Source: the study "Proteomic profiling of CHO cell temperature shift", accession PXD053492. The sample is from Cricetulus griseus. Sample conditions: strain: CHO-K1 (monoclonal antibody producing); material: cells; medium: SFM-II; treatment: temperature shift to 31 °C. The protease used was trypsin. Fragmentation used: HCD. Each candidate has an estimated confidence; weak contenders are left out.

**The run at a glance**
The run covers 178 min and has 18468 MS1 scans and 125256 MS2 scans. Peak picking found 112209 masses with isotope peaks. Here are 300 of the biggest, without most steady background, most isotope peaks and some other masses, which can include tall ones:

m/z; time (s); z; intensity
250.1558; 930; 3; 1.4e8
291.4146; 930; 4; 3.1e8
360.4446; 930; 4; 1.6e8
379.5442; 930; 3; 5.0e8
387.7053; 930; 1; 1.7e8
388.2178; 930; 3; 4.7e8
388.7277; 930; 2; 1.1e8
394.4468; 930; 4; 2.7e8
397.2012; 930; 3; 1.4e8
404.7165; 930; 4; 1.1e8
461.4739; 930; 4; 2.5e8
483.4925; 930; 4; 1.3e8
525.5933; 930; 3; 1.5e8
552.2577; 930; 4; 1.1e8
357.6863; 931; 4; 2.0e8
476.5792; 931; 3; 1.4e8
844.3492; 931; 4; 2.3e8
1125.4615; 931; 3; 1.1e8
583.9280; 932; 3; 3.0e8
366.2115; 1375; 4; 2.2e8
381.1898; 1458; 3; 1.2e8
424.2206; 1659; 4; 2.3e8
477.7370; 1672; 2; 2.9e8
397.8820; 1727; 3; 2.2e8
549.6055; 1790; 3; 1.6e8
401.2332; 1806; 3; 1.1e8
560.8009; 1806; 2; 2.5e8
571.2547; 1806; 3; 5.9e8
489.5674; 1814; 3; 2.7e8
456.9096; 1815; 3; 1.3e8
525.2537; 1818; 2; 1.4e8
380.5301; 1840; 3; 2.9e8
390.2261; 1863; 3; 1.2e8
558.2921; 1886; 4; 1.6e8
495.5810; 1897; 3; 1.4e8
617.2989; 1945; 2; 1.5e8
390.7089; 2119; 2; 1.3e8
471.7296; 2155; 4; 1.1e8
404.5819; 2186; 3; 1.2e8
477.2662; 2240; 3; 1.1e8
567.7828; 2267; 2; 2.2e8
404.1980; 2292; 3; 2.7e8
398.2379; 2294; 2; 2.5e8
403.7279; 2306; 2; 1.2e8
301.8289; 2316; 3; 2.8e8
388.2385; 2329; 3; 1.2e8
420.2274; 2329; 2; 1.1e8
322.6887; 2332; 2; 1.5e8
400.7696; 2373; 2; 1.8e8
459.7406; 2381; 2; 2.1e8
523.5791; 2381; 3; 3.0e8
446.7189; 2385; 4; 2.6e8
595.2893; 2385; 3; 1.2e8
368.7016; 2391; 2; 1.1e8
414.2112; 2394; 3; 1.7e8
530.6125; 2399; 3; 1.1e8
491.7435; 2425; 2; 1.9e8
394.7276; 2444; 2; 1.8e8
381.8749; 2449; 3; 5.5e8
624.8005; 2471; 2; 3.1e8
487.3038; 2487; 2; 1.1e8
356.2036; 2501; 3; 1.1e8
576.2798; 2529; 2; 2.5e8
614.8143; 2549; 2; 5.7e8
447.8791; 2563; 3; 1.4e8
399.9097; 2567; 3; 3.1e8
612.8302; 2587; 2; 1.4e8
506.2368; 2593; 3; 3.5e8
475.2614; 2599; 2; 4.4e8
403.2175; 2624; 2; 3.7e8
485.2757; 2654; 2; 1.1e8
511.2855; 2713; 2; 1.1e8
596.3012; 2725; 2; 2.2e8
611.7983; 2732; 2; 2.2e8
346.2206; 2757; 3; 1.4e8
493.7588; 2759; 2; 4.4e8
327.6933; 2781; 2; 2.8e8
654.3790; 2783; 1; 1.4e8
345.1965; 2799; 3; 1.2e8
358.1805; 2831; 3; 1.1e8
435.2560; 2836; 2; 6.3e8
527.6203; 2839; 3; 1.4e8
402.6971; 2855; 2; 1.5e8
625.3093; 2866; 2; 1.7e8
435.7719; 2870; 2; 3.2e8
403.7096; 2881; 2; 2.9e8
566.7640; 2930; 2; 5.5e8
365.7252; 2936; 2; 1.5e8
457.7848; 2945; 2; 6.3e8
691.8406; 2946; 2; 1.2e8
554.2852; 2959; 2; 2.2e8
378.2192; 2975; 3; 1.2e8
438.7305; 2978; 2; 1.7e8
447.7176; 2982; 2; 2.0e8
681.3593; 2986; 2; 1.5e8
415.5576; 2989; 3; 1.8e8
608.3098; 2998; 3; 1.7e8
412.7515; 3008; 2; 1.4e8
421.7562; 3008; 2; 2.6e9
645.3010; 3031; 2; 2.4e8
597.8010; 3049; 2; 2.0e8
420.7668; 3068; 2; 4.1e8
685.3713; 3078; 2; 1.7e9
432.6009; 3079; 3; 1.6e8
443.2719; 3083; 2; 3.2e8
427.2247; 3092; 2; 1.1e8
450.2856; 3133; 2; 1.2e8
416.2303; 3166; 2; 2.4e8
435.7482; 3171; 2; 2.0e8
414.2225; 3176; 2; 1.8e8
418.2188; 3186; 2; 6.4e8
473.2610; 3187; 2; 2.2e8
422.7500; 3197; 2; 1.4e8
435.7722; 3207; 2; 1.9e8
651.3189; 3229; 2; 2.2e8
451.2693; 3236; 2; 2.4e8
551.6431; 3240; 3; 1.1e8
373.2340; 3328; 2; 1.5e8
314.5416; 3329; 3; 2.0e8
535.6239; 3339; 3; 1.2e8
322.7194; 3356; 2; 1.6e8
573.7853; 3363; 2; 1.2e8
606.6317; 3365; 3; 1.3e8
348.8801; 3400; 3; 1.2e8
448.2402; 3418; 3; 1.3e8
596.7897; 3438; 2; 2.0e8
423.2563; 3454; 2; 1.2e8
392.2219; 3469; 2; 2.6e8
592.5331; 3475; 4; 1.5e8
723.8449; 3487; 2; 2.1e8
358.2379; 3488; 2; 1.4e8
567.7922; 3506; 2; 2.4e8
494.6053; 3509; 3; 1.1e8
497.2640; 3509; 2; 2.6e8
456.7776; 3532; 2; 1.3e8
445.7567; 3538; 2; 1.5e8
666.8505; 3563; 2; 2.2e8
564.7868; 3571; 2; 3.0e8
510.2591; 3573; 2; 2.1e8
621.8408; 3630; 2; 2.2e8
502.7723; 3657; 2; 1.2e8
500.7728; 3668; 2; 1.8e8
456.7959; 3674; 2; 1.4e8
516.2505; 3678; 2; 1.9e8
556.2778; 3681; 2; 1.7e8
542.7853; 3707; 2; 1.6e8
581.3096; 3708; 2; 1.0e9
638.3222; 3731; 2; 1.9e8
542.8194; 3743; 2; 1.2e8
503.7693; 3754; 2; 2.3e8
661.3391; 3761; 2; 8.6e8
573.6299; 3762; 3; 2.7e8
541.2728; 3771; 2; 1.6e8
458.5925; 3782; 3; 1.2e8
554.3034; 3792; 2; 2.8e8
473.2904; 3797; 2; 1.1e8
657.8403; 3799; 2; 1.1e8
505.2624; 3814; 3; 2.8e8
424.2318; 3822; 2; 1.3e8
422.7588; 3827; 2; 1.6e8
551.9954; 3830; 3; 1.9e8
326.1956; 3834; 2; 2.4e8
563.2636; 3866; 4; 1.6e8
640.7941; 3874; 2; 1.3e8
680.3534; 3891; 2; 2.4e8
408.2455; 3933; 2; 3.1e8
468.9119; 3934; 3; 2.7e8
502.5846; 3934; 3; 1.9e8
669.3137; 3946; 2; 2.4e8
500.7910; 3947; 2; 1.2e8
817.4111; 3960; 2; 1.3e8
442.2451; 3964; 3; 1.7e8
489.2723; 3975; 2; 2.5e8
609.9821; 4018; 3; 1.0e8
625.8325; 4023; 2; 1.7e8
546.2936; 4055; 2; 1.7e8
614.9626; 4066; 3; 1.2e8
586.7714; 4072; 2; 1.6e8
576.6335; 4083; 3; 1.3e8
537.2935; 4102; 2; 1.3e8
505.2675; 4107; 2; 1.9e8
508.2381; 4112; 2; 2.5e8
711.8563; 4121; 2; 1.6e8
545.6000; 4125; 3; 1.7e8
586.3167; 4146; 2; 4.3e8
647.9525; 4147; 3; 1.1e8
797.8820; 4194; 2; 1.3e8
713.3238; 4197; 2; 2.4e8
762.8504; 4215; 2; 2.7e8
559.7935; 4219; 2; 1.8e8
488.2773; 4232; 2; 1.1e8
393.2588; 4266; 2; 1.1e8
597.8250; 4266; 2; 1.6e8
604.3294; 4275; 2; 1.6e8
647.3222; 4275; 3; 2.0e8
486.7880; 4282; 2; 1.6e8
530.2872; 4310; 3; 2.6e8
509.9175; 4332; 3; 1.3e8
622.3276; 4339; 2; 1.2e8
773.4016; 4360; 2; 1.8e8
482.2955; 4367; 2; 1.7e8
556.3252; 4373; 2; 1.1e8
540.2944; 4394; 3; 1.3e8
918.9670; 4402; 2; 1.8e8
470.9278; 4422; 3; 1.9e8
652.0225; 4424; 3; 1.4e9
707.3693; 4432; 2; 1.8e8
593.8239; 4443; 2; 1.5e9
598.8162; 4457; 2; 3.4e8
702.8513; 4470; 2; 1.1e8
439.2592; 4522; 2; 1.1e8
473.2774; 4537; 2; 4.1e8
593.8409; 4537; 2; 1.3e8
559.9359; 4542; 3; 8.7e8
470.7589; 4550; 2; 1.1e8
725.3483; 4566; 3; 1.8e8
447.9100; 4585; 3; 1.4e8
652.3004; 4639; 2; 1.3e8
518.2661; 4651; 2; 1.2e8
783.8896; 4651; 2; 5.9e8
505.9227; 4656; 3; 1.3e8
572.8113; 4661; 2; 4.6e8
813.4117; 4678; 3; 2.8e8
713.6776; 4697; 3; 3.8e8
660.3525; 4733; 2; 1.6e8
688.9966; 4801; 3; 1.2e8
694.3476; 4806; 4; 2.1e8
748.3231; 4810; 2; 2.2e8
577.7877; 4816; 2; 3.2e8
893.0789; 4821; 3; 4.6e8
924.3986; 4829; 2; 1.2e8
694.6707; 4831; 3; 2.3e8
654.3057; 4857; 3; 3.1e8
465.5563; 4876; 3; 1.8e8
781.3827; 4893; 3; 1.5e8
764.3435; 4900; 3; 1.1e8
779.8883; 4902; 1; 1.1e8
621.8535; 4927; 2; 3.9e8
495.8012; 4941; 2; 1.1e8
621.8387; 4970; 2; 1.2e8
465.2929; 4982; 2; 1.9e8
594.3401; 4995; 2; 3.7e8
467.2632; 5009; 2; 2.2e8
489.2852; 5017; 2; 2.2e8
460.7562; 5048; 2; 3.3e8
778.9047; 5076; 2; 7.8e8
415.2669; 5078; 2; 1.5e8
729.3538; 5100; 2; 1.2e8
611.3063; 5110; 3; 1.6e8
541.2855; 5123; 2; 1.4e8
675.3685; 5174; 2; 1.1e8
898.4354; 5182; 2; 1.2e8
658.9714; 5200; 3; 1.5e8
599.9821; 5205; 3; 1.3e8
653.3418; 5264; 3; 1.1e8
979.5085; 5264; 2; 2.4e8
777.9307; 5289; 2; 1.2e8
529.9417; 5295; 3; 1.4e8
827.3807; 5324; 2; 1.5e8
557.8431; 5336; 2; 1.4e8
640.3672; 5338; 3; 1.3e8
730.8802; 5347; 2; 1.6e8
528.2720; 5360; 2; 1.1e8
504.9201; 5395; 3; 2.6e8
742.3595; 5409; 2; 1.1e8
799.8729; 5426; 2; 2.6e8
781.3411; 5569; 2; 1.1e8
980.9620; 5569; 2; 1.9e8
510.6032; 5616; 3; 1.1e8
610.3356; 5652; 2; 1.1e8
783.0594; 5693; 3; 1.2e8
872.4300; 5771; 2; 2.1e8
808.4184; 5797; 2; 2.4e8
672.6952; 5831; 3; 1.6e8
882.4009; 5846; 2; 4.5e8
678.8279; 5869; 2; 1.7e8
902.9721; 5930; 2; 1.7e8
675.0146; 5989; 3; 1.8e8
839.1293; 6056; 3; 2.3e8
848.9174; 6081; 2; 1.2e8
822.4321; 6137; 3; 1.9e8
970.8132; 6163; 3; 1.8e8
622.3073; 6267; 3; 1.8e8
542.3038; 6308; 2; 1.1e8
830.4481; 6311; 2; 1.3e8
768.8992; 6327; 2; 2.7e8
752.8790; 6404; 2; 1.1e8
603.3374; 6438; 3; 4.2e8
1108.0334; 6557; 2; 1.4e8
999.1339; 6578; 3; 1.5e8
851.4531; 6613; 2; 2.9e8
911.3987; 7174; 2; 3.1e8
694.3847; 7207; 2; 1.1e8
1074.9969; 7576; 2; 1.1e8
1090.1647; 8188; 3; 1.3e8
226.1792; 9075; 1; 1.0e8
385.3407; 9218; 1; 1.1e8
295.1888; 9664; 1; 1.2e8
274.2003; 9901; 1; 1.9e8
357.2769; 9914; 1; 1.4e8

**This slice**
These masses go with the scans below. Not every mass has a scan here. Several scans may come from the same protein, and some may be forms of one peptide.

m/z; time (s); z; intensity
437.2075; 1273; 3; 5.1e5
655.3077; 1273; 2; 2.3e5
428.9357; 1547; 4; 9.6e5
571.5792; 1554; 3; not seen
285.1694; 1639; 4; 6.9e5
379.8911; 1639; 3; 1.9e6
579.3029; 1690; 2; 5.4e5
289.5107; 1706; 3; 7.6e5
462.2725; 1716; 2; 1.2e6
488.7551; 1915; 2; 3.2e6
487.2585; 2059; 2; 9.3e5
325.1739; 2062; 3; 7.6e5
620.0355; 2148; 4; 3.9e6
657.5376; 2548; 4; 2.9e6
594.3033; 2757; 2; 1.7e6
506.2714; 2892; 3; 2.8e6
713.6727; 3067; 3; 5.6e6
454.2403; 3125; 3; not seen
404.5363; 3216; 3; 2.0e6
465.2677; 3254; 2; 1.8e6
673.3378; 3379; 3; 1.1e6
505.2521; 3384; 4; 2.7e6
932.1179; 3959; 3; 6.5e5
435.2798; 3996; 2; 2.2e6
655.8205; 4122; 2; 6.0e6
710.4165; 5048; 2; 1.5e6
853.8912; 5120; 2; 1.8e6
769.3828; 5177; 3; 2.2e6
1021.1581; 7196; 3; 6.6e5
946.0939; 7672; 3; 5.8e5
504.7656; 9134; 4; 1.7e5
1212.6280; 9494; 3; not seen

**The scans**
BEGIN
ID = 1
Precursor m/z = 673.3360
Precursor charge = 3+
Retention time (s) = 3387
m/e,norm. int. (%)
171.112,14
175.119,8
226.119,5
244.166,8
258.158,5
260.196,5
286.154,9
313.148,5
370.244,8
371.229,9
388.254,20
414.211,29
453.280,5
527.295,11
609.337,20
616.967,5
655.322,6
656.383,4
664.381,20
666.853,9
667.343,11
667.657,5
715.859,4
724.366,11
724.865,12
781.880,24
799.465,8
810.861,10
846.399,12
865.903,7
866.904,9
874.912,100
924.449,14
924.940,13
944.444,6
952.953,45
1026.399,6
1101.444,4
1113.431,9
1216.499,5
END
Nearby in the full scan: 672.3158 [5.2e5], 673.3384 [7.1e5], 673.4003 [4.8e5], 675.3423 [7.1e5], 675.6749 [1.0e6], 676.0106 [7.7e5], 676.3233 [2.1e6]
Interpretation: LGVGEDDDFRDQGLTRPK
ID confidence: 99%
From: U3 small nucleolar RNA-associated protein 25 homolog (Utp25, A0A8C2QLE2)
Peak identities:
mz,ion
244.166,y2
799.465,y7
609.337,y10^2+
666.853,y11^2+
724.366,y12^2+
781.880,y13^2+
846.399,y14^2+
874.912,y15^2+
924.449,y16^2+
952.953,y17^2+
171.112,b2
527.295,y9-NH3^2+
715.859,y12-NH3^2+
865.903,y15-H2O^2+
944.444,y17-NH3^2+
667.657,precursor-NH3^3+
724.865,y12^2+ isotope

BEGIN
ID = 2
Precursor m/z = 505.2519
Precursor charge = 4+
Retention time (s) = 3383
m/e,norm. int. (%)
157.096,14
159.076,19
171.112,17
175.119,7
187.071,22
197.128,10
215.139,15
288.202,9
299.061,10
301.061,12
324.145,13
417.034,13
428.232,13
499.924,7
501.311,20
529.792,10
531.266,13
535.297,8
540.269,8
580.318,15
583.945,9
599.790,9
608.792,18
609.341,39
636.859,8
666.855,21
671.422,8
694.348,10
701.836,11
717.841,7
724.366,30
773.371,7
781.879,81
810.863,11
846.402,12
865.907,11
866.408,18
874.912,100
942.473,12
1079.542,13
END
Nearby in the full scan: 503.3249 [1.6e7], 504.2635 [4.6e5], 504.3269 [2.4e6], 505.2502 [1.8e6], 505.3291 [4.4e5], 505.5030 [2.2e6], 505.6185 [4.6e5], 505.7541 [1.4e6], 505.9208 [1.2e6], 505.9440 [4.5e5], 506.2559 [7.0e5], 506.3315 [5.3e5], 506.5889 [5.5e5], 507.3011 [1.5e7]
Same neutral mass as scan 1, in a different charge state and at about the same time. Shared peaks include that scan's b2, y10^2+, y11^2+, y12^2+, y13^2+, y14^2+ and y15^2+.
Interpretation: LGVGEDDDFRDQGLTRPK
ID confidence: 99%
From: U3 small nucleolar RNA-associated protein 25 homolog (Utp25, A0A8C2QLE2)
Peak identities:
mz,ion
501.311,y4
671.422,y6
609.341,y10^2+
666.855,y11^2+
724.366,y12^2+
781.879,y13^2+
846.402,y14^2+
874.912,y15^2+
171.112,b2
773.371,y13-NH3^2+
865.907,y15-H2O^2+
866.408,y15-NH3^2+
157.096,int(GV)
159.076,int(GE-CO)
187.071,int(GE)
197.128,int(LT-H2O)
215.139,int(LT)

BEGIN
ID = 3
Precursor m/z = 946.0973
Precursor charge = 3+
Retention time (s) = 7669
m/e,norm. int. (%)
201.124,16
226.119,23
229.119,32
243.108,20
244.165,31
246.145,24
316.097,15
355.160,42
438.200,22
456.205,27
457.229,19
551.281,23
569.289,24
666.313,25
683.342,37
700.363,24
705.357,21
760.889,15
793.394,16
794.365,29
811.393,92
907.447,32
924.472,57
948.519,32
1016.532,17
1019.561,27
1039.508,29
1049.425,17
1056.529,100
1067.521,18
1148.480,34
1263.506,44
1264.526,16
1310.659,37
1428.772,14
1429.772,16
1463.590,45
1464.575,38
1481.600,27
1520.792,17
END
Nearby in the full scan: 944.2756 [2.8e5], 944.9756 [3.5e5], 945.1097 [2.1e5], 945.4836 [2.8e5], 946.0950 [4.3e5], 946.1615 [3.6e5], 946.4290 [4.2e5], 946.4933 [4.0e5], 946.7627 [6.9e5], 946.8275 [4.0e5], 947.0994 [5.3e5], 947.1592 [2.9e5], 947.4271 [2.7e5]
Interpretation: VEMGTSSQNDVDMSWIPQETLNQIN
ID confidence: 90%
From: Translocon-associated protein subunit alpha (Ssr1, A0A8C2QQ39)
Peak identities:
mz,ion
246.145,y2
1056.529,y9
229.119,b2
1049.425,b10
1148.480,b11
1263.506,b12
1481.600,b14
1039.508,y9-NH3
1463.590,b14-H2O
1464.575,b14-NH3
201.124,a2
355.160,int(PQE)

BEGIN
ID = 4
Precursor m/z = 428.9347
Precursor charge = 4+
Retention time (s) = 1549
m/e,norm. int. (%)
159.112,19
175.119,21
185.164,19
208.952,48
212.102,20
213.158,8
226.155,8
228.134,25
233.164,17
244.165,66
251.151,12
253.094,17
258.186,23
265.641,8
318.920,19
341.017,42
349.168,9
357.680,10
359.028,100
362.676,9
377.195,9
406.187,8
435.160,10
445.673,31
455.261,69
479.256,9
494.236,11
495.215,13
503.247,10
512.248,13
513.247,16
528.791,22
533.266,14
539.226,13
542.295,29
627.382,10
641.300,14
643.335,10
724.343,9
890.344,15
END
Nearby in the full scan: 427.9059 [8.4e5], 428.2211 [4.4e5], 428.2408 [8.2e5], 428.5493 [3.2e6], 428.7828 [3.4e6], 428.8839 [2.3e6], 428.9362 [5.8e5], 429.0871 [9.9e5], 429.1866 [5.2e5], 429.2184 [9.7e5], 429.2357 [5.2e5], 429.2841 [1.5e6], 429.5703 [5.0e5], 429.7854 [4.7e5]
Interpretation: EGHEIASVSDDHTC(+57.02)R
ID confidence: 60%
From: Nucleoporin Nup37 (Nup37, G3H675), if the peptide is right
Peak identities:
mz,ion
175.119,y1
890.344,y7
445.673,y7^2+
495.215,y8^2+
435.160,b4-H2O

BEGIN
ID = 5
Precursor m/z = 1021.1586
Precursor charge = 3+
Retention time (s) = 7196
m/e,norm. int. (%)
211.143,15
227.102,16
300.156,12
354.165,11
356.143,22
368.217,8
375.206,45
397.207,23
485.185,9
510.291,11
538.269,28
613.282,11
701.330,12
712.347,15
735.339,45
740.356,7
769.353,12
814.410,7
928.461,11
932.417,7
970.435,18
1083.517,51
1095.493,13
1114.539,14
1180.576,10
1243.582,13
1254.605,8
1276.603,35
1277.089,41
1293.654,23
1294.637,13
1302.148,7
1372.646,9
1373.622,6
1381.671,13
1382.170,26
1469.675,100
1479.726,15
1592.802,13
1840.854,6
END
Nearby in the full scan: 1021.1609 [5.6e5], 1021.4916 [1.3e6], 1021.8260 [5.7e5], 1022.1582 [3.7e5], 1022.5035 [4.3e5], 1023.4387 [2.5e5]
Interpretation: ADLPLPEEEKVEEIPEEWNLYYPMK
ID confidence: 99%
From: Evolutionarily conserved signaling intermediate in Toll pathway, mitochondrial (Ecsit, G3H694)
Peak identities:
mz,ion
375.206,y3
538.269,y4
701.330,y5
814.410,y6
928.461,y7
1114.539,y8
1243.582,y9
1372.646,y10
1469.675,y11
735.339,y11^2+
1840.854,y14
1276.603,y20^2+
1381.671,y22^2+
300.156,b3
397.207,b4
510.291,b5
1479.726,b13
740.356,b13^2+
1592.802,b14
613.282,y9-H2O^2+
211.143,int(LP)
227.102,int(PE)
356.143,int(PEE)
485.185,int(PEEE)
712.347,int(PEEEKV)
769.353,int(PEEWNL)
1382.170,y22^2+ isotope

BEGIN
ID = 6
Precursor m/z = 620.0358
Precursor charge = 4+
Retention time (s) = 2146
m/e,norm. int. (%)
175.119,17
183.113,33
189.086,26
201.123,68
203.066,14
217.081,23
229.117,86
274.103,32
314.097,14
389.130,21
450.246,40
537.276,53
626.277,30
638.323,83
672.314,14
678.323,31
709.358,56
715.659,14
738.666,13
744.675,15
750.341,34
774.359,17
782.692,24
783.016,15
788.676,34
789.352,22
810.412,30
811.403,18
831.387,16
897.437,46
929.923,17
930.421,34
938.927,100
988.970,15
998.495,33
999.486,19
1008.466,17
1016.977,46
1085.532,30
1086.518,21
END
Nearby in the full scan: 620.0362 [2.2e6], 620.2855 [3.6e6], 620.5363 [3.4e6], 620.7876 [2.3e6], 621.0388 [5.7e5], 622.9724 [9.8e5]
Interpretation: IDSEGVSQNHTSHSTSTATSGFAR
ID confidence: 99%
From: Peroxisomal multifunctional enzyme type 2 (H671_2g5588, A0A061IM51)
Peak identities:
mz,ion
175.119,y1
450.246,y4
537.276,y5
638.323,y6
709.358,y7
810.412,y8
897.437,y9
998.495,y10
1085.532,y11
774.359,y15^2+
831.387,y16^2+
938.927,y18^2+
1016.977,y20^2+
678.323,y20^3+
750.341,y22^3+
788.676,y23^3+
229.117,b2
930.421,b9
744.675,b22^3+
929.923,y18-H2O^2+
1008.466,y20-NH3^2+
201.123,a2
189.086,int(TS)
203.066,int(DS)
217.081,int(SE)
274.103,int(SEG)
389.130,int(DSEG)

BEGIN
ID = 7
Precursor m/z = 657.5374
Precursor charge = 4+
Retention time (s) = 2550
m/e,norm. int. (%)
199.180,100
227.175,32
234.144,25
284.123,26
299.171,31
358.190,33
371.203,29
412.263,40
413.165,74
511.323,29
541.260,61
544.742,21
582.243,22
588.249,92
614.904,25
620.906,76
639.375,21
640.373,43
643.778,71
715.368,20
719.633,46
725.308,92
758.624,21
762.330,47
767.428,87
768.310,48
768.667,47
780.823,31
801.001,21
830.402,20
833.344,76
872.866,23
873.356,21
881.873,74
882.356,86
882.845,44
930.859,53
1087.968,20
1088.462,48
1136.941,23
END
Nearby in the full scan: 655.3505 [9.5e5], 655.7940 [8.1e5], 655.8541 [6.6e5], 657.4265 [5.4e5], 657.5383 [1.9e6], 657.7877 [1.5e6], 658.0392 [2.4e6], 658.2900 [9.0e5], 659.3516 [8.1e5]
Interpretation: LLKPGEEPSEYT(+79.97)DEEDTKDHSK
ID confidence: 95%
From: Membrane-associated progesterone receptor component 2 isoform X2 (Pgrmc2, A0A8C2MME9)
Peak identities:
mz,ion
234.144,y2
371.203,y3
715.368,y6
358.190,y6^2+
830.402,y7
544.742,y9^2+
930.859,y15^2+
620.906,y15^3+
1136.941,y19^2+
801.001,y20^3+
227.175,b2
767.428,b7
643.778,y11-H3PO4^2+
725.308,y12-H3PO4^2+
833.344,y14-H3PO4^2+
881.873,y15-H3PO4^2+
199.180,a2
284.123,int(PGE)
413.165,int(PGEE)

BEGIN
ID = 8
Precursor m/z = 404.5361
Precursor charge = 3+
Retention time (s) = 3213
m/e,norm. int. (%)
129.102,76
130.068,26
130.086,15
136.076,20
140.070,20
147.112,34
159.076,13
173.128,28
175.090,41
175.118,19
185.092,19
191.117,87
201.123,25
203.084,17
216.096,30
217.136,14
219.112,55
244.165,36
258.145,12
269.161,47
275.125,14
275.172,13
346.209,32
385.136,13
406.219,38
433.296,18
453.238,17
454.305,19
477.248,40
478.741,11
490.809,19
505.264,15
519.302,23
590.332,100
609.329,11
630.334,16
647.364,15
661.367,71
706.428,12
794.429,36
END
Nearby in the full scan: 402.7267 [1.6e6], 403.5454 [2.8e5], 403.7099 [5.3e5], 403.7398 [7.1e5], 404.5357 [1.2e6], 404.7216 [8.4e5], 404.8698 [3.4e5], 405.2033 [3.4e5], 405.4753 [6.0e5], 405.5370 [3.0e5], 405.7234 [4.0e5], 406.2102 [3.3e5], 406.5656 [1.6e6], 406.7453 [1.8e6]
Interpretation: MASQFQIHHL
ID confidence: 99%
From: Nucleoporin Nup37 (Nup37, G3H675)
Peak identities:
mz,ion
269.161,y2
406.219,y3
519.302,y4
647.364,y5
794.429,y6
505.264,y8^2+
203.084,b2
630.334,y5-NH3
453.238,y7-NH3^2+
175.090,a2

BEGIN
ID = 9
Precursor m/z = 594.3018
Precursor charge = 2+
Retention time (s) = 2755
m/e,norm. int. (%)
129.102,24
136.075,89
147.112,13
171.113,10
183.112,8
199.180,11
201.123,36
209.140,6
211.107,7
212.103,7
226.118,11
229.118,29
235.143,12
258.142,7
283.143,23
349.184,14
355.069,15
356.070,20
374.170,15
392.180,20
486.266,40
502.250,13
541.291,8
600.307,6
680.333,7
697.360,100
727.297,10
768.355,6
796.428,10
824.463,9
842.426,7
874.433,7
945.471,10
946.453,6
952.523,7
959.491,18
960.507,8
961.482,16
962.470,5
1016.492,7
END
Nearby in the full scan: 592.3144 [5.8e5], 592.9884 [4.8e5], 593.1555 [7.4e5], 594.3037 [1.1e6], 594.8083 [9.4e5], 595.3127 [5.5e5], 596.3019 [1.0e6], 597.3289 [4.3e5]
Interpretation: EVYVPNPQNK
ID confidence: 99%
From: Large ribosomal subunit protein bL27m (Mrpl27, G3HBF1)
Peak identities:
mz,ion
147.112,y1
486.266,y4
600.307,y5
697.360,y6
349.184,y6^2+
796.428,y7
959.491,y8
229.118,b2
392.180,b3
129.102,y1-H2O
680.333,y6-NH3
211.107,b2-H2O
374.170,b3-H2O
201.123,a2
212.103,int(PN)
226.118,int(PQ)
136.075,imm. Y

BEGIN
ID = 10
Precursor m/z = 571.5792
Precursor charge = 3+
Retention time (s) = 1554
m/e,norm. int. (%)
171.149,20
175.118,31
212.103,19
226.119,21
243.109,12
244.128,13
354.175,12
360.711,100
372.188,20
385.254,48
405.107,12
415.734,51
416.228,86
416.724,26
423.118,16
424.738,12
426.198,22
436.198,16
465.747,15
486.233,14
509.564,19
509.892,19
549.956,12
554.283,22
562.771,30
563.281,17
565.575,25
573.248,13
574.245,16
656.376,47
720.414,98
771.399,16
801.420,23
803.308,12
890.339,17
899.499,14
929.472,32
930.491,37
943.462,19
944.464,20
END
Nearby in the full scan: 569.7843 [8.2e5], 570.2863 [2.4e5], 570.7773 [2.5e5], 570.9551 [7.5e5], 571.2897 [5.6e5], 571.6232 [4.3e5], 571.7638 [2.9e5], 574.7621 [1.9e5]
Interpretation: EGHEIASVSDDHTC(+57.02)R
ID confidence: 90%
From: Nucleoporin Nup37 (Nup37, G3H675)
Peak identities:
mz,ion
175.118,y1
436.198,y3
573.248,y4
803.308,y6
890.339,y7
574.245,y10^2+
565.575,precursor-H2O^3+

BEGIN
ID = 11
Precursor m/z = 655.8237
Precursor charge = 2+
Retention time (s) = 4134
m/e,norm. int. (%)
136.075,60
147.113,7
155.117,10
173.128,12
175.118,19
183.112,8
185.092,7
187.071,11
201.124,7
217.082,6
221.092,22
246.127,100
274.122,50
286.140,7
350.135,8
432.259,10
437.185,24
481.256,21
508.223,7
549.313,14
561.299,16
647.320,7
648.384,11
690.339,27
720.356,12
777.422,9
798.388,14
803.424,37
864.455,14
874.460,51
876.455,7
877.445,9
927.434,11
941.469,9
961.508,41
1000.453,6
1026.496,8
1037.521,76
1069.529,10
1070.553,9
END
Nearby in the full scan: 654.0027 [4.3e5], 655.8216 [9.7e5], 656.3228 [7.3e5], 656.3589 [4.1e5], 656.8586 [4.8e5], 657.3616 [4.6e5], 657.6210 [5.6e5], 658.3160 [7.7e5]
Interpretation: C(+57.02)LYALEEGTVR
ID confidence: 99%
From: Large ribosomal subunit protein bL27m (Mrpl27, G3HBF1)
Peak identities:
mz,ion
175.118,y1
432.259,y4
561.299,y5
690.339,y6
803.424,y7
874.460,y8
1037.521,y9
274.122,b2
437.185,b3
508.223,b4
246.127,a2
173.128,int(TV-CO)
183.112,int(TV-H2O)
187.071,int(EG)
201.124,int(TV)
136.075,imm. Y
Looks chimeric with: YGEPSEVFINR [z=2] - b2 221.092, b3 350.135, y4 549.313, y5 648.384, y6 777.422, y7 864.455, y8 961.508

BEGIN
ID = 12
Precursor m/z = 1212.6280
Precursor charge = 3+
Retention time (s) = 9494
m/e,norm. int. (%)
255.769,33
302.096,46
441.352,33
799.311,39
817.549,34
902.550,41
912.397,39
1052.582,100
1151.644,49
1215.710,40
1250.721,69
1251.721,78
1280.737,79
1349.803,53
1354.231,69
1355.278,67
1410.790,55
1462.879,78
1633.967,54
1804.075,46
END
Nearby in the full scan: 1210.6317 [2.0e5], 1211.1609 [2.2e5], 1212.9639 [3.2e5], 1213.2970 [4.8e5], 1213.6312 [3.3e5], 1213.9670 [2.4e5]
Interpretation: EDGLDGETIFMYMFLAGLGLLVVVGLHQLLESR
ID confidence: 60%
From: Translocon-associated protein subunit alpha (Ssr1, A0A8C2QQ39), if the peptide is right
Peak identities:
mz,ion
1052.582,y9
1151.644,y10
1250.721,y11
1349.803,y12
1462.879,y13
302.096,b3
799.311,b8-H2O
912.397,b9-H2O
1251.721,y11 isotope

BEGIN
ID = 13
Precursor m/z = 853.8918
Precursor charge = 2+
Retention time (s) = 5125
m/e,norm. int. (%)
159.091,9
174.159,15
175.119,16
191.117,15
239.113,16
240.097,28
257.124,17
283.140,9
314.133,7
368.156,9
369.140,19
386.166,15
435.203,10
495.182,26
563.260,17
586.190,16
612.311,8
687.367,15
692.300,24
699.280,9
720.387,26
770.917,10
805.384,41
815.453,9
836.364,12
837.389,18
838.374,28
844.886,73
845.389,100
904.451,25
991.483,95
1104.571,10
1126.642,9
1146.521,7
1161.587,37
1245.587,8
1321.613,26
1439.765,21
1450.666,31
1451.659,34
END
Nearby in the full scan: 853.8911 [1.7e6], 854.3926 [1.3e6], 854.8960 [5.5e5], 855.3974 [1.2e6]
Interpretation: QQEC(+57.02)GISVLEQMER
ID confidence: 99%
From: Evolutionarily conserved signaling intermediate in Toll pathway, mitochondrial (Ecsit, G3H694)
Peak identities:
mz,ion
175.119,y1
435.203,y3
563.260,y4
692.300,y5
805.384,y6
904.451,y7
991.483,y8
1104.571,y9
1161.587,y10
1321.613,y11
1450.666,y12
257.124,b2
386.166,b3
239.113,b2-H2O
240.097,b2-NH3
368.156,b3-H2O
369.140,b3-NH3
586.190,b5-NH3
699.280,b6-NH3
844.886,precursor-H2O^2+
845.389,precursor-NH3^2+
1451.659,y12 isotope
Looks chimeric with: AFQFVETHGEVC(+57.02)PANWTPESPTIKPSPTASK [z=4] - y7 687.367, y11 1126.642, b10 1146.521, b11 1245.587, y14 1439.765

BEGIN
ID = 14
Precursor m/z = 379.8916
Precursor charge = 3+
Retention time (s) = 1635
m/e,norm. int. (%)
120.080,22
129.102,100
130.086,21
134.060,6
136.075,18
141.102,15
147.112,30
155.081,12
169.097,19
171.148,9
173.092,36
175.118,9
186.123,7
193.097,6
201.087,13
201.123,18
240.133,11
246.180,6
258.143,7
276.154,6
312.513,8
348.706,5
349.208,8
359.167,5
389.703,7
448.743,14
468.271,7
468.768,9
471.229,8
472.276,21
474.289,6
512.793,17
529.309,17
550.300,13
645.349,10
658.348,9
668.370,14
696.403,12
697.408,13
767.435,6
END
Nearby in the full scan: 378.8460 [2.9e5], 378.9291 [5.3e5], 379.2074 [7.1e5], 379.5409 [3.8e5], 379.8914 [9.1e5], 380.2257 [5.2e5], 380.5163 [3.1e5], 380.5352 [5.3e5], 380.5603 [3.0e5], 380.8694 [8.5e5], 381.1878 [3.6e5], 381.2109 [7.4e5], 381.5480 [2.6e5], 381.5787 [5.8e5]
Interpretation: LKDIGHEVVK
ID confidence: 99%
From: Peroxisomal multifunctional enzyme type 2 (H671_2g5588, A0A061IM51)
Peak identities:
mz,ion
147.112,y1
246.180,y2
474.289,y4
668.370,y6
448.743,y8^2+
512.793,y9^2+
129.102,y1-H2O
130.086,y1-NH3

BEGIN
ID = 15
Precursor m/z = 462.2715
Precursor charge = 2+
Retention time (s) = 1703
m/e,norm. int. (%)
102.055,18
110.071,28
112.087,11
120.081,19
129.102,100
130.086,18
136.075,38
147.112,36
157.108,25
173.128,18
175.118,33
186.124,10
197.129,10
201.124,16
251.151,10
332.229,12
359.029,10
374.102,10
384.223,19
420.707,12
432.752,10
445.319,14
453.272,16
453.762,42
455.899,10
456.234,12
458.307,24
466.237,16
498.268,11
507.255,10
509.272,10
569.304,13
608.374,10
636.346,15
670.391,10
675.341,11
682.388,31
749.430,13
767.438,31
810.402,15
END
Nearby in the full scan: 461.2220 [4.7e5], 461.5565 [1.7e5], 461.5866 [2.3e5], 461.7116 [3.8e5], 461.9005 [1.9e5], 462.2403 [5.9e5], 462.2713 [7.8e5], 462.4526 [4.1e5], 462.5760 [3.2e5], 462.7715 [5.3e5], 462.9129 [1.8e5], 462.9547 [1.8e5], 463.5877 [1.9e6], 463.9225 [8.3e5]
Interpretation: RPPDAVLR
ID confidence: 99%
From: Peroxisomal multifunctional enzyme type 2 (H671_2g5588, A0A061IM51)
Peak identities:
mz,ion
175.118,y1
458.307,y4
670.391,y6
767.438,y7
384.223,y7^2+
466.237,b4
636.346,b6
749.430,b7
157.108,y1-H2O
453.272,precursor-H2O^2+
453.762,precursor-NH3^2+
112.087,imm. R-NH3

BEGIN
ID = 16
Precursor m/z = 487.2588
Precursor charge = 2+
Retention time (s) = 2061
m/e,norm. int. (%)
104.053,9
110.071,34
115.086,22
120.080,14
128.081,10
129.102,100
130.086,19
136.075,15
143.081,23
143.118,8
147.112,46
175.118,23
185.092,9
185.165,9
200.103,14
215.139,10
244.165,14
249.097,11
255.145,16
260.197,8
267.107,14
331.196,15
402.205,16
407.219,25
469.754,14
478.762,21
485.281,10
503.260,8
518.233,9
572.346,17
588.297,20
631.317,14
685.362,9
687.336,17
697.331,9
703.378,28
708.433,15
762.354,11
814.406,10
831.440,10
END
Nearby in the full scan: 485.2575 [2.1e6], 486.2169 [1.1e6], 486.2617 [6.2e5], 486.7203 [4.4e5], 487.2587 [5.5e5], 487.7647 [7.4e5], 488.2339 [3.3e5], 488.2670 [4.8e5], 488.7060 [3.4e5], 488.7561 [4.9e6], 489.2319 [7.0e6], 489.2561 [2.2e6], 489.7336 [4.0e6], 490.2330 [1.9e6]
Interpretation: AAQMLQSPK
ID confidence: 99%
From: U3 small nucleolar RNA-associated protein 25 homolog (Utp25, A0A8C2QLE2)
Peak identities:
mz,ion
147.112,y1
244.165,y2
331.196,y3
572.346,y5
703.378,y6
831.440,y7
143.081,b2
129.102,y1-H2O
130.086,y1-NH3
685.362,y6-H2O
814.406,y7-NH3
407.219,y7-H2O^2+
115.086,a2
104.053,imm. M

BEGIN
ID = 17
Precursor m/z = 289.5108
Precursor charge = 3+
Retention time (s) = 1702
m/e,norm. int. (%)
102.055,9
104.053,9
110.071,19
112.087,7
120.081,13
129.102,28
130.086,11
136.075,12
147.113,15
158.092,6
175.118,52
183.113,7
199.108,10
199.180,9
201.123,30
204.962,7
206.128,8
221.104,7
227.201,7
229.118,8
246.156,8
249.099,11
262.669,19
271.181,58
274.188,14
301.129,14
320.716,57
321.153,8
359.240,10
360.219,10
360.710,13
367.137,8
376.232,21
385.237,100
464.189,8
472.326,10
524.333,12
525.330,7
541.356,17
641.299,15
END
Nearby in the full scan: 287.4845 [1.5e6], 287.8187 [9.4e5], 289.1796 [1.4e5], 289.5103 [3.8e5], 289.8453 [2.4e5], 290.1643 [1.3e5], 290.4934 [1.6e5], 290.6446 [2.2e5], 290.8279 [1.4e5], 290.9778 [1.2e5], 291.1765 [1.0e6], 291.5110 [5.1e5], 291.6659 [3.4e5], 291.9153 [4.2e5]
Interpretation: TLAGLHVR
ID confidence: 85%
Close rivals: PEVPLRR [10%]
Different peptides fit this precursor.
From: E3 ubiquitin-protein ligase (A0A8C2QLL3)
Peak identities (top candidate):
mz,ion
175.118,y1
274.188,y2
206.128,y3^2+
524.333,y4
262.669,y4^2+
158.092,y1-NH3
110.071,imm. H
112.087,imm. R-NH3

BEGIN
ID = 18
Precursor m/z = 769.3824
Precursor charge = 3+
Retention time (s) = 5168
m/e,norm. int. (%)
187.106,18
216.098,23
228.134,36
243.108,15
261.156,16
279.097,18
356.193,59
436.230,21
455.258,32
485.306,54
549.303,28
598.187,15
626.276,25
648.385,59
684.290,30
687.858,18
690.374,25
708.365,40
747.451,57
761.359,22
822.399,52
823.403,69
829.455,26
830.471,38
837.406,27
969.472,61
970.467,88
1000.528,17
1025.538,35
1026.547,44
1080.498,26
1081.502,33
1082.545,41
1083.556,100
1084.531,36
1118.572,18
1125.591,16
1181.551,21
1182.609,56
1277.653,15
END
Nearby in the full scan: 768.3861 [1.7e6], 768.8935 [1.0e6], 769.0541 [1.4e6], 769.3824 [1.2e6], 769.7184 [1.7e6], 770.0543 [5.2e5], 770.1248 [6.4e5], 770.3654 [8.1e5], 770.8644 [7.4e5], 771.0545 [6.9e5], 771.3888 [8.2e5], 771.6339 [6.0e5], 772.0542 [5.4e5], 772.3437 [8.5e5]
Interpretation: GAHGIIVVYDVTDQESFNNVK isolated at M+1
ID confidence: 90%
From: small monomeric GTPase (Rab1a, A0A3L7IMK5)
Peak identities:
mz,ion
708.365,y6
837.406,y7
1080.498,y9
1181.551,y10
436.230,b5
648.385,b7
747.451,b8
1025.538,b10
1026.547,b10 isotope
1081.502,y9 isotope

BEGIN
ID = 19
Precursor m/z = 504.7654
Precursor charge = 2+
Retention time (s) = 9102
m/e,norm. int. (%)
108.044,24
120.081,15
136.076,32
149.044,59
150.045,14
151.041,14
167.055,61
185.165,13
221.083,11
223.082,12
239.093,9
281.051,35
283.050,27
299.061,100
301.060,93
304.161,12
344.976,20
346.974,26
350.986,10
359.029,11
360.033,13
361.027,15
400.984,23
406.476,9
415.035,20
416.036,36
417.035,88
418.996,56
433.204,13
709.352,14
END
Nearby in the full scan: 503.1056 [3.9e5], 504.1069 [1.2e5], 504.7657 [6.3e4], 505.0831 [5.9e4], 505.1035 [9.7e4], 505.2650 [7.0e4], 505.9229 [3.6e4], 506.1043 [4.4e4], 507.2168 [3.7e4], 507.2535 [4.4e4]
Interpretation: not identified

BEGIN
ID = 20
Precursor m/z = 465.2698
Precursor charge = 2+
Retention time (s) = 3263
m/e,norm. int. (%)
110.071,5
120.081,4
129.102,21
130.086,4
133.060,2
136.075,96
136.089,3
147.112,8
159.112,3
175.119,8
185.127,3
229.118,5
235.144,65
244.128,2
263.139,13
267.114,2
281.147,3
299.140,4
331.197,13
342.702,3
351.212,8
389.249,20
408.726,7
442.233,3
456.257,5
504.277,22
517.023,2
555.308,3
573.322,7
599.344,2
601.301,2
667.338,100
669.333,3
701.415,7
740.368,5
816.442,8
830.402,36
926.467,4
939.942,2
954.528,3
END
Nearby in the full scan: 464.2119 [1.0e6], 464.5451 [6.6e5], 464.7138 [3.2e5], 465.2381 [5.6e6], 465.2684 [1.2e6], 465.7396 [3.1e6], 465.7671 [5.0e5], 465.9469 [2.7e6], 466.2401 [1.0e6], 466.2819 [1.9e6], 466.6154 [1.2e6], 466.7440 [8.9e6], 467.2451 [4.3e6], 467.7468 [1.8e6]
Interpretation: IDKLPTDK
ID confidence: 90%
From: Phospholipid-transporting ATPase (Atp10b, A0A8C2MTS5)
Peak identities:
mz,ion
147.112,y1
573.322,y5
701.415,y6
351.212,y6^2+
816.442,y7
408.726,y7^2+
229.118,b2
129.102,y1-H2O
130.086,y1-NH3
244.128,y2-H2O
555.308,y5-H2O
342.702,y6-NH3^2+
456.257,precursor-H2O^2+

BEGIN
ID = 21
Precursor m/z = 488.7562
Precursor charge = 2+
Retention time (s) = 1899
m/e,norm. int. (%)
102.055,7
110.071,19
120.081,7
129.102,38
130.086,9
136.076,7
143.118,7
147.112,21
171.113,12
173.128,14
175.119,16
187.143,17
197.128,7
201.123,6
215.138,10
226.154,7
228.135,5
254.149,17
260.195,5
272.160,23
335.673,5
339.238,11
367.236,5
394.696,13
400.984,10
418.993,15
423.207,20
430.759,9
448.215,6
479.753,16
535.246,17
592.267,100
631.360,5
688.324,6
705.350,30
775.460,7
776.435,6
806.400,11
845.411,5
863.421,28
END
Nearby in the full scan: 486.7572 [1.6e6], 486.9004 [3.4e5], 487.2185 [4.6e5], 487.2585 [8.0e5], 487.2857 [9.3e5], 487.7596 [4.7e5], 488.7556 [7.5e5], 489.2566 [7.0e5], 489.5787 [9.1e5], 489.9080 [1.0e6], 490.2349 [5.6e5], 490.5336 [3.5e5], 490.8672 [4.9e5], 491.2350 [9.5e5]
Interpretation: LGTLGSSGER
ID confidence: 99%
From: Membrane-associated progesterone receptor component 2 isoform X2 (Pgrmc2, A0A8C2MME9)
Peak identities:
mz,ion
175.119,y1
448.215,y4
535.246,y5
592.267,y6
705.350,y7
806.400,y8
863.421,y9
171.113,b2
272.160,b3
688.324,y7-NH3
394.696,y8-H2O^2+
845.411,y9-H2O
423.207,y9-H2O^2+
254.149,b3-H2O
367.236,b4-H2O
143.118,a2
479.753,precursor-H2O^2+
187.143,int(TL-CO)
197.128,int(TL-H2O)
215.138,int(TL)
102.055,imm. E

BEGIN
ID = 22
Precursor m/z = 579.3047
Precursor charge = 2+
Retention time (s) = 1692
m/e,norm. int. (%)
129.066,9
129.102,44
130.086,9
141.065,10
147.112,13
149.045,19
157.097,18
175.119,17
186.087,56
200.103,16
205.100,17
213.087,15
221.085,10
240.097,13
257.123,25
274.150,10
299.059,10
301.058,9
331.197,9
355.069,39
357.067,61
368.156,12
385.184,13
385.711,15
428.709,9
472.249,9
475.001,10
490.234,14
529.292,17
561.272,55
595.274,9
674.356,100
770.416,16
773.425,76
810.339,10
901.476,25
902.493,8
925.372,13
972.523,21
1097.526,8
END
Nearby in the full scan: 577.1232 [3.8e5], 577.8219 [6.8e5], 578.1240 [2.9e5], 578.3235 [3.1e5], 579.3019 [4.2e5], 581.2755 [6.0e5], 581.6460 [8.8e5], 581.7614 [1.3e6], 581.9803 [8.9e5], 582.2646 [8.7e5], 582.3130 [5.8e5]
Interpretation: ANAQVLANNSR
ID confidence: 99%
From: U3 small nucleolar RNA-associated protein 25 homolog (Utp25, A0A8C2QLE2)
Peak identities:
mz,ion
175.119,y1
490.234,y4
561.272,y5
674.356,y6
773.425,y7
901.476,y8
972.523,y9
186.087,b2
257.123,b3
385.184,b4
240.097,b3-NH3
368.156,b4-NH3
200.103,int(AQ)

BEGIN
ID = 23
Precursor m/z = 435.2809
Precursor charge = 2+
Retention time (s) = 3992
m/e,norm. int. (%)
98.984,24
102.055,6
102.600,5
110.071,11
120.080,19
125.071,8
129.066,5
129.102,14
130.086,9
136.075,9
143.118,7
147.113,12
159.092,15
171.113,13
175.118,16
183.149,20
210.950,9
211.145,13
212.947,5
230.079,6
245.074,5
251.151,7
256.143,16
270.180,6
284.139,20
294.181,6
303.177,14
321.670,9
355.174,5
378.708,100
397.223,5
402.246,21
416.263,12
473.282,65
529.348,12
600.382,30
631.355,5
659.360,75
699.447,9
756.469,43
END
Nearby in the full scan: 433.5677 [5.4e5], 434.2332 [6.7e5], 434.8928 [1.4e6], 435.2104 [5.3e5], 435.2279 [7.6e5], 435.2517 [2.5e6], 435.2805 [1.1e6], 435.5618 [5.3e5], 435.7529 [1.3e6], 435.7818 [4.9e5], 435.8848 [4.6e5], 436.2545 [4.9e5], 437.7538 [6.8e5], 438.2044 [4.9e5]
Interpretation: IGVAILQR
ID confidence: 99%
From: U3 small nucleolar RNA-associated protein 25 homolog (Utp25, A0A8C2QLE2)
Peak identities:
mz,ion
175.118,y1
303.177,y2
416.263,y3
529.348,y4
600.382,y5
699.447,y6
756.469,y7
171.113,b2
270.180,b3
143.118,a2
Looks chimeric with: LPWAVAGR [z=2] - b2 211.145, b3 397.223, y4 402.246, y5 473.282, y6 659.360

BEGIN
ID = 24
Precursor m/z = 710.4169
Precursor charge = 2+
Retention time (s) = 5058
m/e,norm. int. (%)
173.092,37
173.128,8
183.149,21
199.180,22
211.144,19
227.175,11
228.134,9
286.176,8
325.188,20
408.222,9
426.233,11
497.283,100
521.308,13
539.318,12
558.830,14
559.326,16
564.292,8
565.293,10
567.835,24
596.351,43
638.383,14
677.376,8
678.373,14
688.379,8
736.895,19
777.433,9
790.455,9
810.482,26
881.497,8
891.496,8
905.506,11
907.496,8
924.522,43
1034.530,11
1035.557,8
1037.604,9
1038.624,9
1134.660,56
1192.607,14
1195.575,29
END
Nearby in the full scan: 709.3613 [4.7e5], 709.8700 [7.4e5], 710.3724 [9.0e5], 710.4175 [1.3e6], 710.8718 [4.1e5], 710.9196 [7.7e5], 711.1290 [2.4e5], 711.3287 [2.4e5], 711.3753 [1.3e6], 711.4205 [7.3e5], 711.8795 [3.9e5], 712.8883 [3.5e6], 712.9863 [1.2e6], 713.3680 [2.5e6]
Interpretation: TALPLNTIVPPQR
ID confidence: 99%
From: Translocon-associated protein subunit alpha (Ssr1, A0A8C2QQ39)
Peak identities:
mz,ion
497.283,y4
596.351,y5
810.482,y7
924.522,y8
1037.604,y9
1134.660,y10
567.835,y10^2+
173.092,b2
286.176,b3
907.496,y8-NH3
558.830,y10-H2O^2+
559.326,y10-NH3^2+
183.149,int(LP-CO)
211.144,int(LP)
228.134,int(LN)
325.188,int(PLN)
426.233,int(PLNT)
539.318,int(PLNTI)
638.383,int(PLNTIV)

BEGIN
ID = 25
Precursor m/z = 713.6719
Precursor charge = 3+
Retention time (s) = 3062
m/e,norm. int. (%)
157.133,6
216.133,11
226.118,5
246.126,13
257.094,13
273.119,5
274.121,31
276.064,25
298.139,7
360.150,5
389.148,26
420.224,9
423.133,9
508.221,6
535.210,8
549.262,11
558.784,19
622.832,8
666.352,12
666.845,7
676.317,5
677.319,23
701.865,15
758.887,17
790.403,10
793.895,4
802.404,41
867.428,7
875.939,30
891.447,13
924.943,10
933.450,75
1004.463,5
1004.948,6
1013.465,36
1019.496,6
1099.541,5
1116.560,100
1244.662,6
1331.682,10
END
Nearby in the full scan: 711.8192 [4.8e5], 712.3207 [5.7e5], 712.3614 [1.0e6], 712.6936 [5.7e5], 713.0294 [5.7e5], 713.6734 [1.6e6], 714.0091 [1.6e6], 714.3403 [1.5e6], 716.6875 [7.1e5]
Interpretation: IC(+57.02)DFSNASKPQTIQESTGR
ID confidence: 99%
From: Peroxisomal multifunctional enzyme type 2 (H671_2g5588, A0A061IM51)
Peak identities:
mz,ion
549.262,y5
677.319,y6
790.403,y7
891.447,y8
1116.560,y10
558.784,y10^2+
1244.662,y11
622.832,y11^2+
1331.682,y12
666.352,y12^2+
701.865,y13^2+
758.887,y14^2+
802.404,y15^2+
875.939,y16^2+
933.450,y17^2+
1013.465,y18^2+
274.121,b2
389.148,b3
1099.541,y10-NH3
793.895,y15-NH3^2+
867.428,y16-NH3^2+
924.943,y17-NH3^2+
1004.463,y18-H2O^2+
1004.948,y18-NH3^2+
246.126,a2
216.133,int(SK)
226.118,int(PQ)
273.119,int(SNA)
276.064,int(C(+57.02)D)
360.150,int(SNAS)
423.133,int(C(+57.02)DF)

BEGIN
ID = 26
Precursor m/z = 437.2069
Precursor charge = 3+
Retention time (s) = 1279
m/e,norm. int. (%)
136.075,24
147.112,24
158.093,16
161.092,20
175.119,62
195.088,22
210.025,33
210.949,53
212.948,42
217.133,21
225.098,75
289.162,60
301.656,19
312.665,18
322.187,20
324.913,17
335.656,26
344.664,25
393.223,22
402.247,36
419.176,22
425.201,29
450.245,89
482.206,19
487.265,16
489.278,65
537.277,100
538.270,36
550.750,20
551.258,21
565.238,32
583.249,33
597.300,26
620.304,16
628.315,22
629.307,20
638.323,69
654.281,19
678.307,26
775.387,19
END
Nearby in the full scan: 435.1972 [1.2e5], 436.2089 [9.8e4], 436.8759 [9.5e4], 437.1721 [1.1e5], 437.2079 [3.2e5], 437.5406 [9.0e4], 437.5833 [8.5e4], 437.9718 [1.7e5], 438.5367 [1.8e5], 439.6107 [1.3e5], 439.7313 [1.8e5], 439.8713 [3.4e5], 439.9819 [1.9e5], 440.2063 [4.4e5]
Compared with scan 6, this peptide measures about 1167.52 Da lighter. Recurring here: scan 6's y1, y4, y5 and y6.
Interpretation: SHSTSTATSGFAR
ID confidence: 99%
From: Peroxisomal multifunctional enzyme type 2 (H671_2g5588, A0A061IM51)
Peak identities:
mz,ion
175.119,y1
393.223,y3
450.245,y4
537.277,y5
638.323,y6
225.098,b2
158.093,y1-NH3
583.249,b6-H2O
654.281,b7-H2O

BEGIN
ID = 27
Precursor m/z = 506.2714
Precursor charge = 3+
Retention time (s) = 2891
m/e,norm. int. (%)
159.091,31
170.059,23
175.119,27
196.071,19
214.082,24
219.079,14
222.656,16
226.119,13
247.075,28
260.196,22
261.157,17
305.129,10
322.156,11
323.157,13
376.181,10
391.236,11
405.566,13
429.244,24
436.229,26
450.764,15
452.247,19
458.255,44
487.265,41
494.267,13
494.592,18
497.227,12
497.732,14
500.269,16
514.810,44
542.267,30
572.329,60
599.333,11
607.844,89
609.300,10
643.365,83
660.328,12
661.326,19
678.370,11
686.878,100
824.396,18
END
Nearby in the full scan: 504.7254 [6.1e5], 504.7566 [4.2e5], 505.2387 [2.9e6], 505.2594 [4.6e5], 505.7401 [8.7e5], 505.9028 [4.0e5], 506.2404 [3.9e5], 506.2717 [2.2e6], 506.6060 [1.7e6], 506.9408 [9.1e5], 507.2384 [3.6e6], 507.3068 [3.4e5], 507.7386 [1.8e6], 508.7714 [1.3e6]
Interpretation: GSSAADKVVEEIRR
ID confidence: 99%
From: Peroxisomal multifunctional enzyme type 2 (H671_2g5588, A0A061IM51)
Peak identities:
mz,ion
175.119,y1
222.656,y3^2+
450.764,y7^2+
514.810,y8^2+
572.329,y9^2+
607.844,y10^2+
643.365,y11^2+
429.244,y11^3+
686.878,y12^2+
458.255,y12^3+
487.265,y13^3+
599.333,y10-NH3^2+
678.370,y12-NH3^2+
214.082,b3-H2O
500.269,precursor-H2O^3+

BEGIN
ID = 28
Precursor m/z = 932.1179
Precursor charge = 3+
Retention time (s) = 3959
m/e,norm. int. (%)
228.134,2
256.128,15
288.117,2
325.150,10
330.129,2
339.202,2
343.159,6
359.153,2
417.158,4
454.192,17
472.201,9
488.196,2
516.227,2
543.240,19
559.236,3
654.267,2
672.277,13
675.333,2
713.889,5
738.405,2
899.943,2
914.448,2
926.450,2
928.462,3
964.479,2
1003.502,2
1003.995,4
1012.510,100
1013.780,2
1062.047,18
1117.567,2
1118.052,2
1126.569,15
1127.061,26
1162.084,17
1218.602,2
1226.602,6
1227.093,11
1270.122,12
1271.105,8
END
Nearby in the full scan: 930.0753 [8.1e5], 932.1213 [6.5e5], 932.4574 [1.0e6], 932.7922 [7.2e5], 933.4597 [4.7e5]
Interpretation: (+42.01)-AAASEAEVPAGGAEDRPSAAEELAAQKR
ID confidence: 90%
From: Pre-mRNA-splicing factor SYF2 (Syf2, A0A8C2QLY6)
Peak identities:
mz,ion
713.889,y13^2+
899.943,y17^2+
928.462,y18^2+
1012.510,y20^2+
1062.047,y21^2+
1126.569,y22^2+
1162.084,y23^2+
1226.602,y24^2+
1270.122,y25^2+
256.128,b3
343.159,b4
472.201,b5
543.240,b6
672.277,b7
1003.502,y20-H2O^2+
1003.995,y20-NH3^2+
1117.567,y22-H2O^2+
1118.052,y22-NH3^2+
325.150,b4-H2O
454.192,b5-H2O
654.267,b7-H2O
228.134,a3
926.450,precursor-NH3^3+
288.117,int(ASE)
330.129,int(EAE)
359.153,int(AASE)
417.158,int(SEAE)
1127.061,y22^2+ isotope
1227.093,y24^2+ isotope

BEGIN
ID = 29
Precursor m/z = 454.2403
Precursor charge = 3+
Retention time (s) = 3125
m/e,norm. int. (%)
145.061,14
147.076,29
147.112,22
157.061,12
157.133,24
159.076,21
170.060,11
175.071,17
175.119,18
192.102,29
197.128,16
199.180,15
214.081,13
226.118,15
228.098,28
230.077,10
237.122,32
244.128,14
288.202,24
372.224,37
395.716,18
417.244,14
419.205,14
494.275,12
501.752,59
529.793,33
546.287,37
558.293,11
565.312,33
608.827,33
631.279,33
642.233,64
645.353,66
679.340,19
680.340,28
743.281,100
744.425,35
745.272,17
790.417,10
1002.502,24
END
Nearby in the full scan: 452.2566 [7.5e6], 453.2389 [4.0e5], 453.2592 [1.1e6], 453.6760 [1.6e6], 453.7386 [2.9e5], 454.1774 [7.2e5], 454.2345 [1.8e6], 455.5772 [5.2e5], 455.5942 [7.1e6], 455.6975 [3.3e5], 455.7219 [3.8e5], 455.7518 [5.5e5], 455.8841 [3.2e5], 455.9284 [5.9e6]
Compared with scan 27, the neutral mass is about 156.09 Da lighter. Shared peaks include scan 27's y1. Shifted by that mass, divided by the ion's charge: that scan's y9^2+ to 494.275 (y8^2+ here), y10^2+ to 529.793 (y9^2+ here), y11^2+ to 565.312 (y10^2+ here), y12^2+ to 608.827 (y11^2+ here).
Interpretation: GSSAADKVVEEIR
ID confidence: 99%
From: Peroxisomal multifunctional enzyme type 2 (H671_2g5588, A0A061IM51)
Peak identities:
mz,ion
175.119,y1
288.202,y2
417.244,y3
546.287,y4
645.353,y5
744.425,y6
494.275,y8^2+
529.793,y9^2+
565.312,y10^2+
608.827,y11^2+
145.061,b2
214.081,b3-H2O

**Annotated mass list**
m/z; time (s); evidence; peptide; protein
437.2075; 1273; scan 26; SHSTSTATSGFAR; Peroxisomal multifunctional enzyme type 2 (A0A061IM51)
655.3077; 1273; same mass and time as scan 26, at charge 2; SHSTSTATSGFAR; Peroxisomal multifunctional enzyme type 2 (A0A061IM51)
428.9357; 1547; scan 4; EGHEIASVSDDHTC(+57.02)R (uncertain); Nup37, if the peptide is right
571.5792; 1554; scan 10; EGHEIASVSDDHTC(+57.02)R; Nup37
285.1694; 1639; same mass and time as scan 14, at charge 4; LKDIGHEVVK; Peroxisomal multifunctional enzyme type 2 (A0A061IM51)
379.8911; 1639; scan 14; LKDIGHEVVK; Peroxisomal multifunctional enzyme type 2 (A0A061IM51)
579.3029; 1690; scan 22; ANAQVLANNSR; Utp25
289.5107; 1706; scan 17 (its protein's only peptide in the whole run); TLAGLHVR; E3 ubiquitin-protein ligase (A0A8C2QLL3) (rests on one peptide)
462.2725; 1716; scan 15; RPPDAVLR; Peroxisomal multifunctional enzyme type 2 (A0A061IM51)
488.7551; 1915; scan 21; LGTLGSSGER; Pgrmc2
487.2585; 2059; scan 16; AAQMLQSPK; Utp25
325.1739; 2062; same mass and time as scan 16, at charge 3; AAQMLQSPK; Utp25
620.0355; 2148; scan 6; IDSEGVSQNHTSHSTSTATSGFAR; Peroxisomal multifunctional enzyme type 2 (A0A061IM51)
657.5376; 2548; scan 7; LLKPGEEPSEYT(+79.97)DEEDTKDHSK; Pgrmc2
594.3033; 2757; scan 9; EVYVPNPQNK; Mrpl27
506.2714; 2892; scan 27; GSSAADKVVEEIRR; Peroxisomal multifunctional enzyme type 2 (A0A061IM51)
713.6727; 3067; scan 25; IC(+57.02)DFSNASKPQTIQESTGR; Peroxisomal multifunctional enzyme type 2 (A0A061IM51)
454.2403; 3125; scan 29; GSSAADKVVEEIR; Peroxisomal multifunctional enzyme type 2 (A0A061IM51)
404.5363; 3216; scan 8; MASQFQIHHL; Nup37
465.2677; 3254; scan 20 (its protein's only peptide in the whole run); IDKLPTDK; Atp10b (rests on one peptide)
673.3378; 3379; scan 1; LGVGEDDDFRDQGLTRPK; Utp25
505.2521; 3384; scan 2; LGVGEDDDFRDQGLTRPK; Utp25
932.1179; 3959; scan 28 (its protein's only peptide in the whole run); (+42.01)-AAASEAEVPAGGAEDRPSAAEELAAQKR; Syf2 (rests on one peptide)
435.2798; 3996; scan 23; IGVAILQR; Utp25
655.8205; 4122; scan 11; C(+57.02)LYALEEGTVR; Mrpl27
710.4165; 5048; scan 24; TALPLNTIVPPQR; Ssr1
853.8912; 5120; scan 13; QQEC(+57.02)GISVLEQMER; Ecsit
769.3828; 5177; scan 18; GAHGIIVVYDVTDQESFNNVK isolated at M+1; Rab1a
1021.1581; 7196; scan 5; ADLPLPEEEKVEEIPEEWNLYYPMK; Ecsit
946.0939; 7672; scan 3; VEMGTSSQNDVDMSWIPQETLNQIN; Ssr1
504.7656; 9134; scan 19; unlabelled; -
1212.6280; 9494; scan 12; EDGLDGETIFMYMFLAGLGLLVVVGLHQLLESR (uncertain); Ssr1, if the peptide is right

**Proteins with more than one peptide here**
- Scans 1, 2, 16, 22 and 23: 4 peptides of U3 small nucleolar RNA-associated protein 25 homolog (Utp25, A0A8C2QLE2). These scans cover residues 319-329, 335-352, 425-432 and 736-744 of its 754 residues.
- Scans 3 and 24: 2 peptides of Translocon-associated protein subunit alpha (Ssr1, A0A8C2QQ39). These scans cover residues 138-150 and 241-265 of its 286 residues. Scan 12 may belong here too.
- Scans 5 and 13: 2 peptides of Evolutionarily conserved signaling intermediate in Toll pathway, mitochondrial (Ecsit, G3H694). These scans cover residues 157-170 and 306-330 of its 430 residues.
- Scans 6, 14, 15, 25, 26, 27 and 29: 7 peptides of Peroxisomal multifunctional enzyme type 2 (H671_2g5588, A0A061IM51). These scans cover residues 51-64, 276-294, 302-325, 486-493 and 674-683 of its 775 residues.
- Scans 7 and 21: 2 peptides of Membrane-associated progesterone receptor component 2 isoform X2 (Pgrmc2, A0A8C2MME9). These scans cover residues 10-19 and 197-218 of its 220 residues.
- Scans 8 and 10: 2 peptides of Nucleoporin Nup37 (Nup37, G3H675). These scans cover residues 136-150 and 276-285 of its 326 residues. Scan 4 may belong here too.
- Scans 9 and 11: 2 peptides of Large ribosomal subunit protein bL27m (Mrpl27, G3HBF1). These scans cover residues 86-96 and 100-109 of its 146 residues.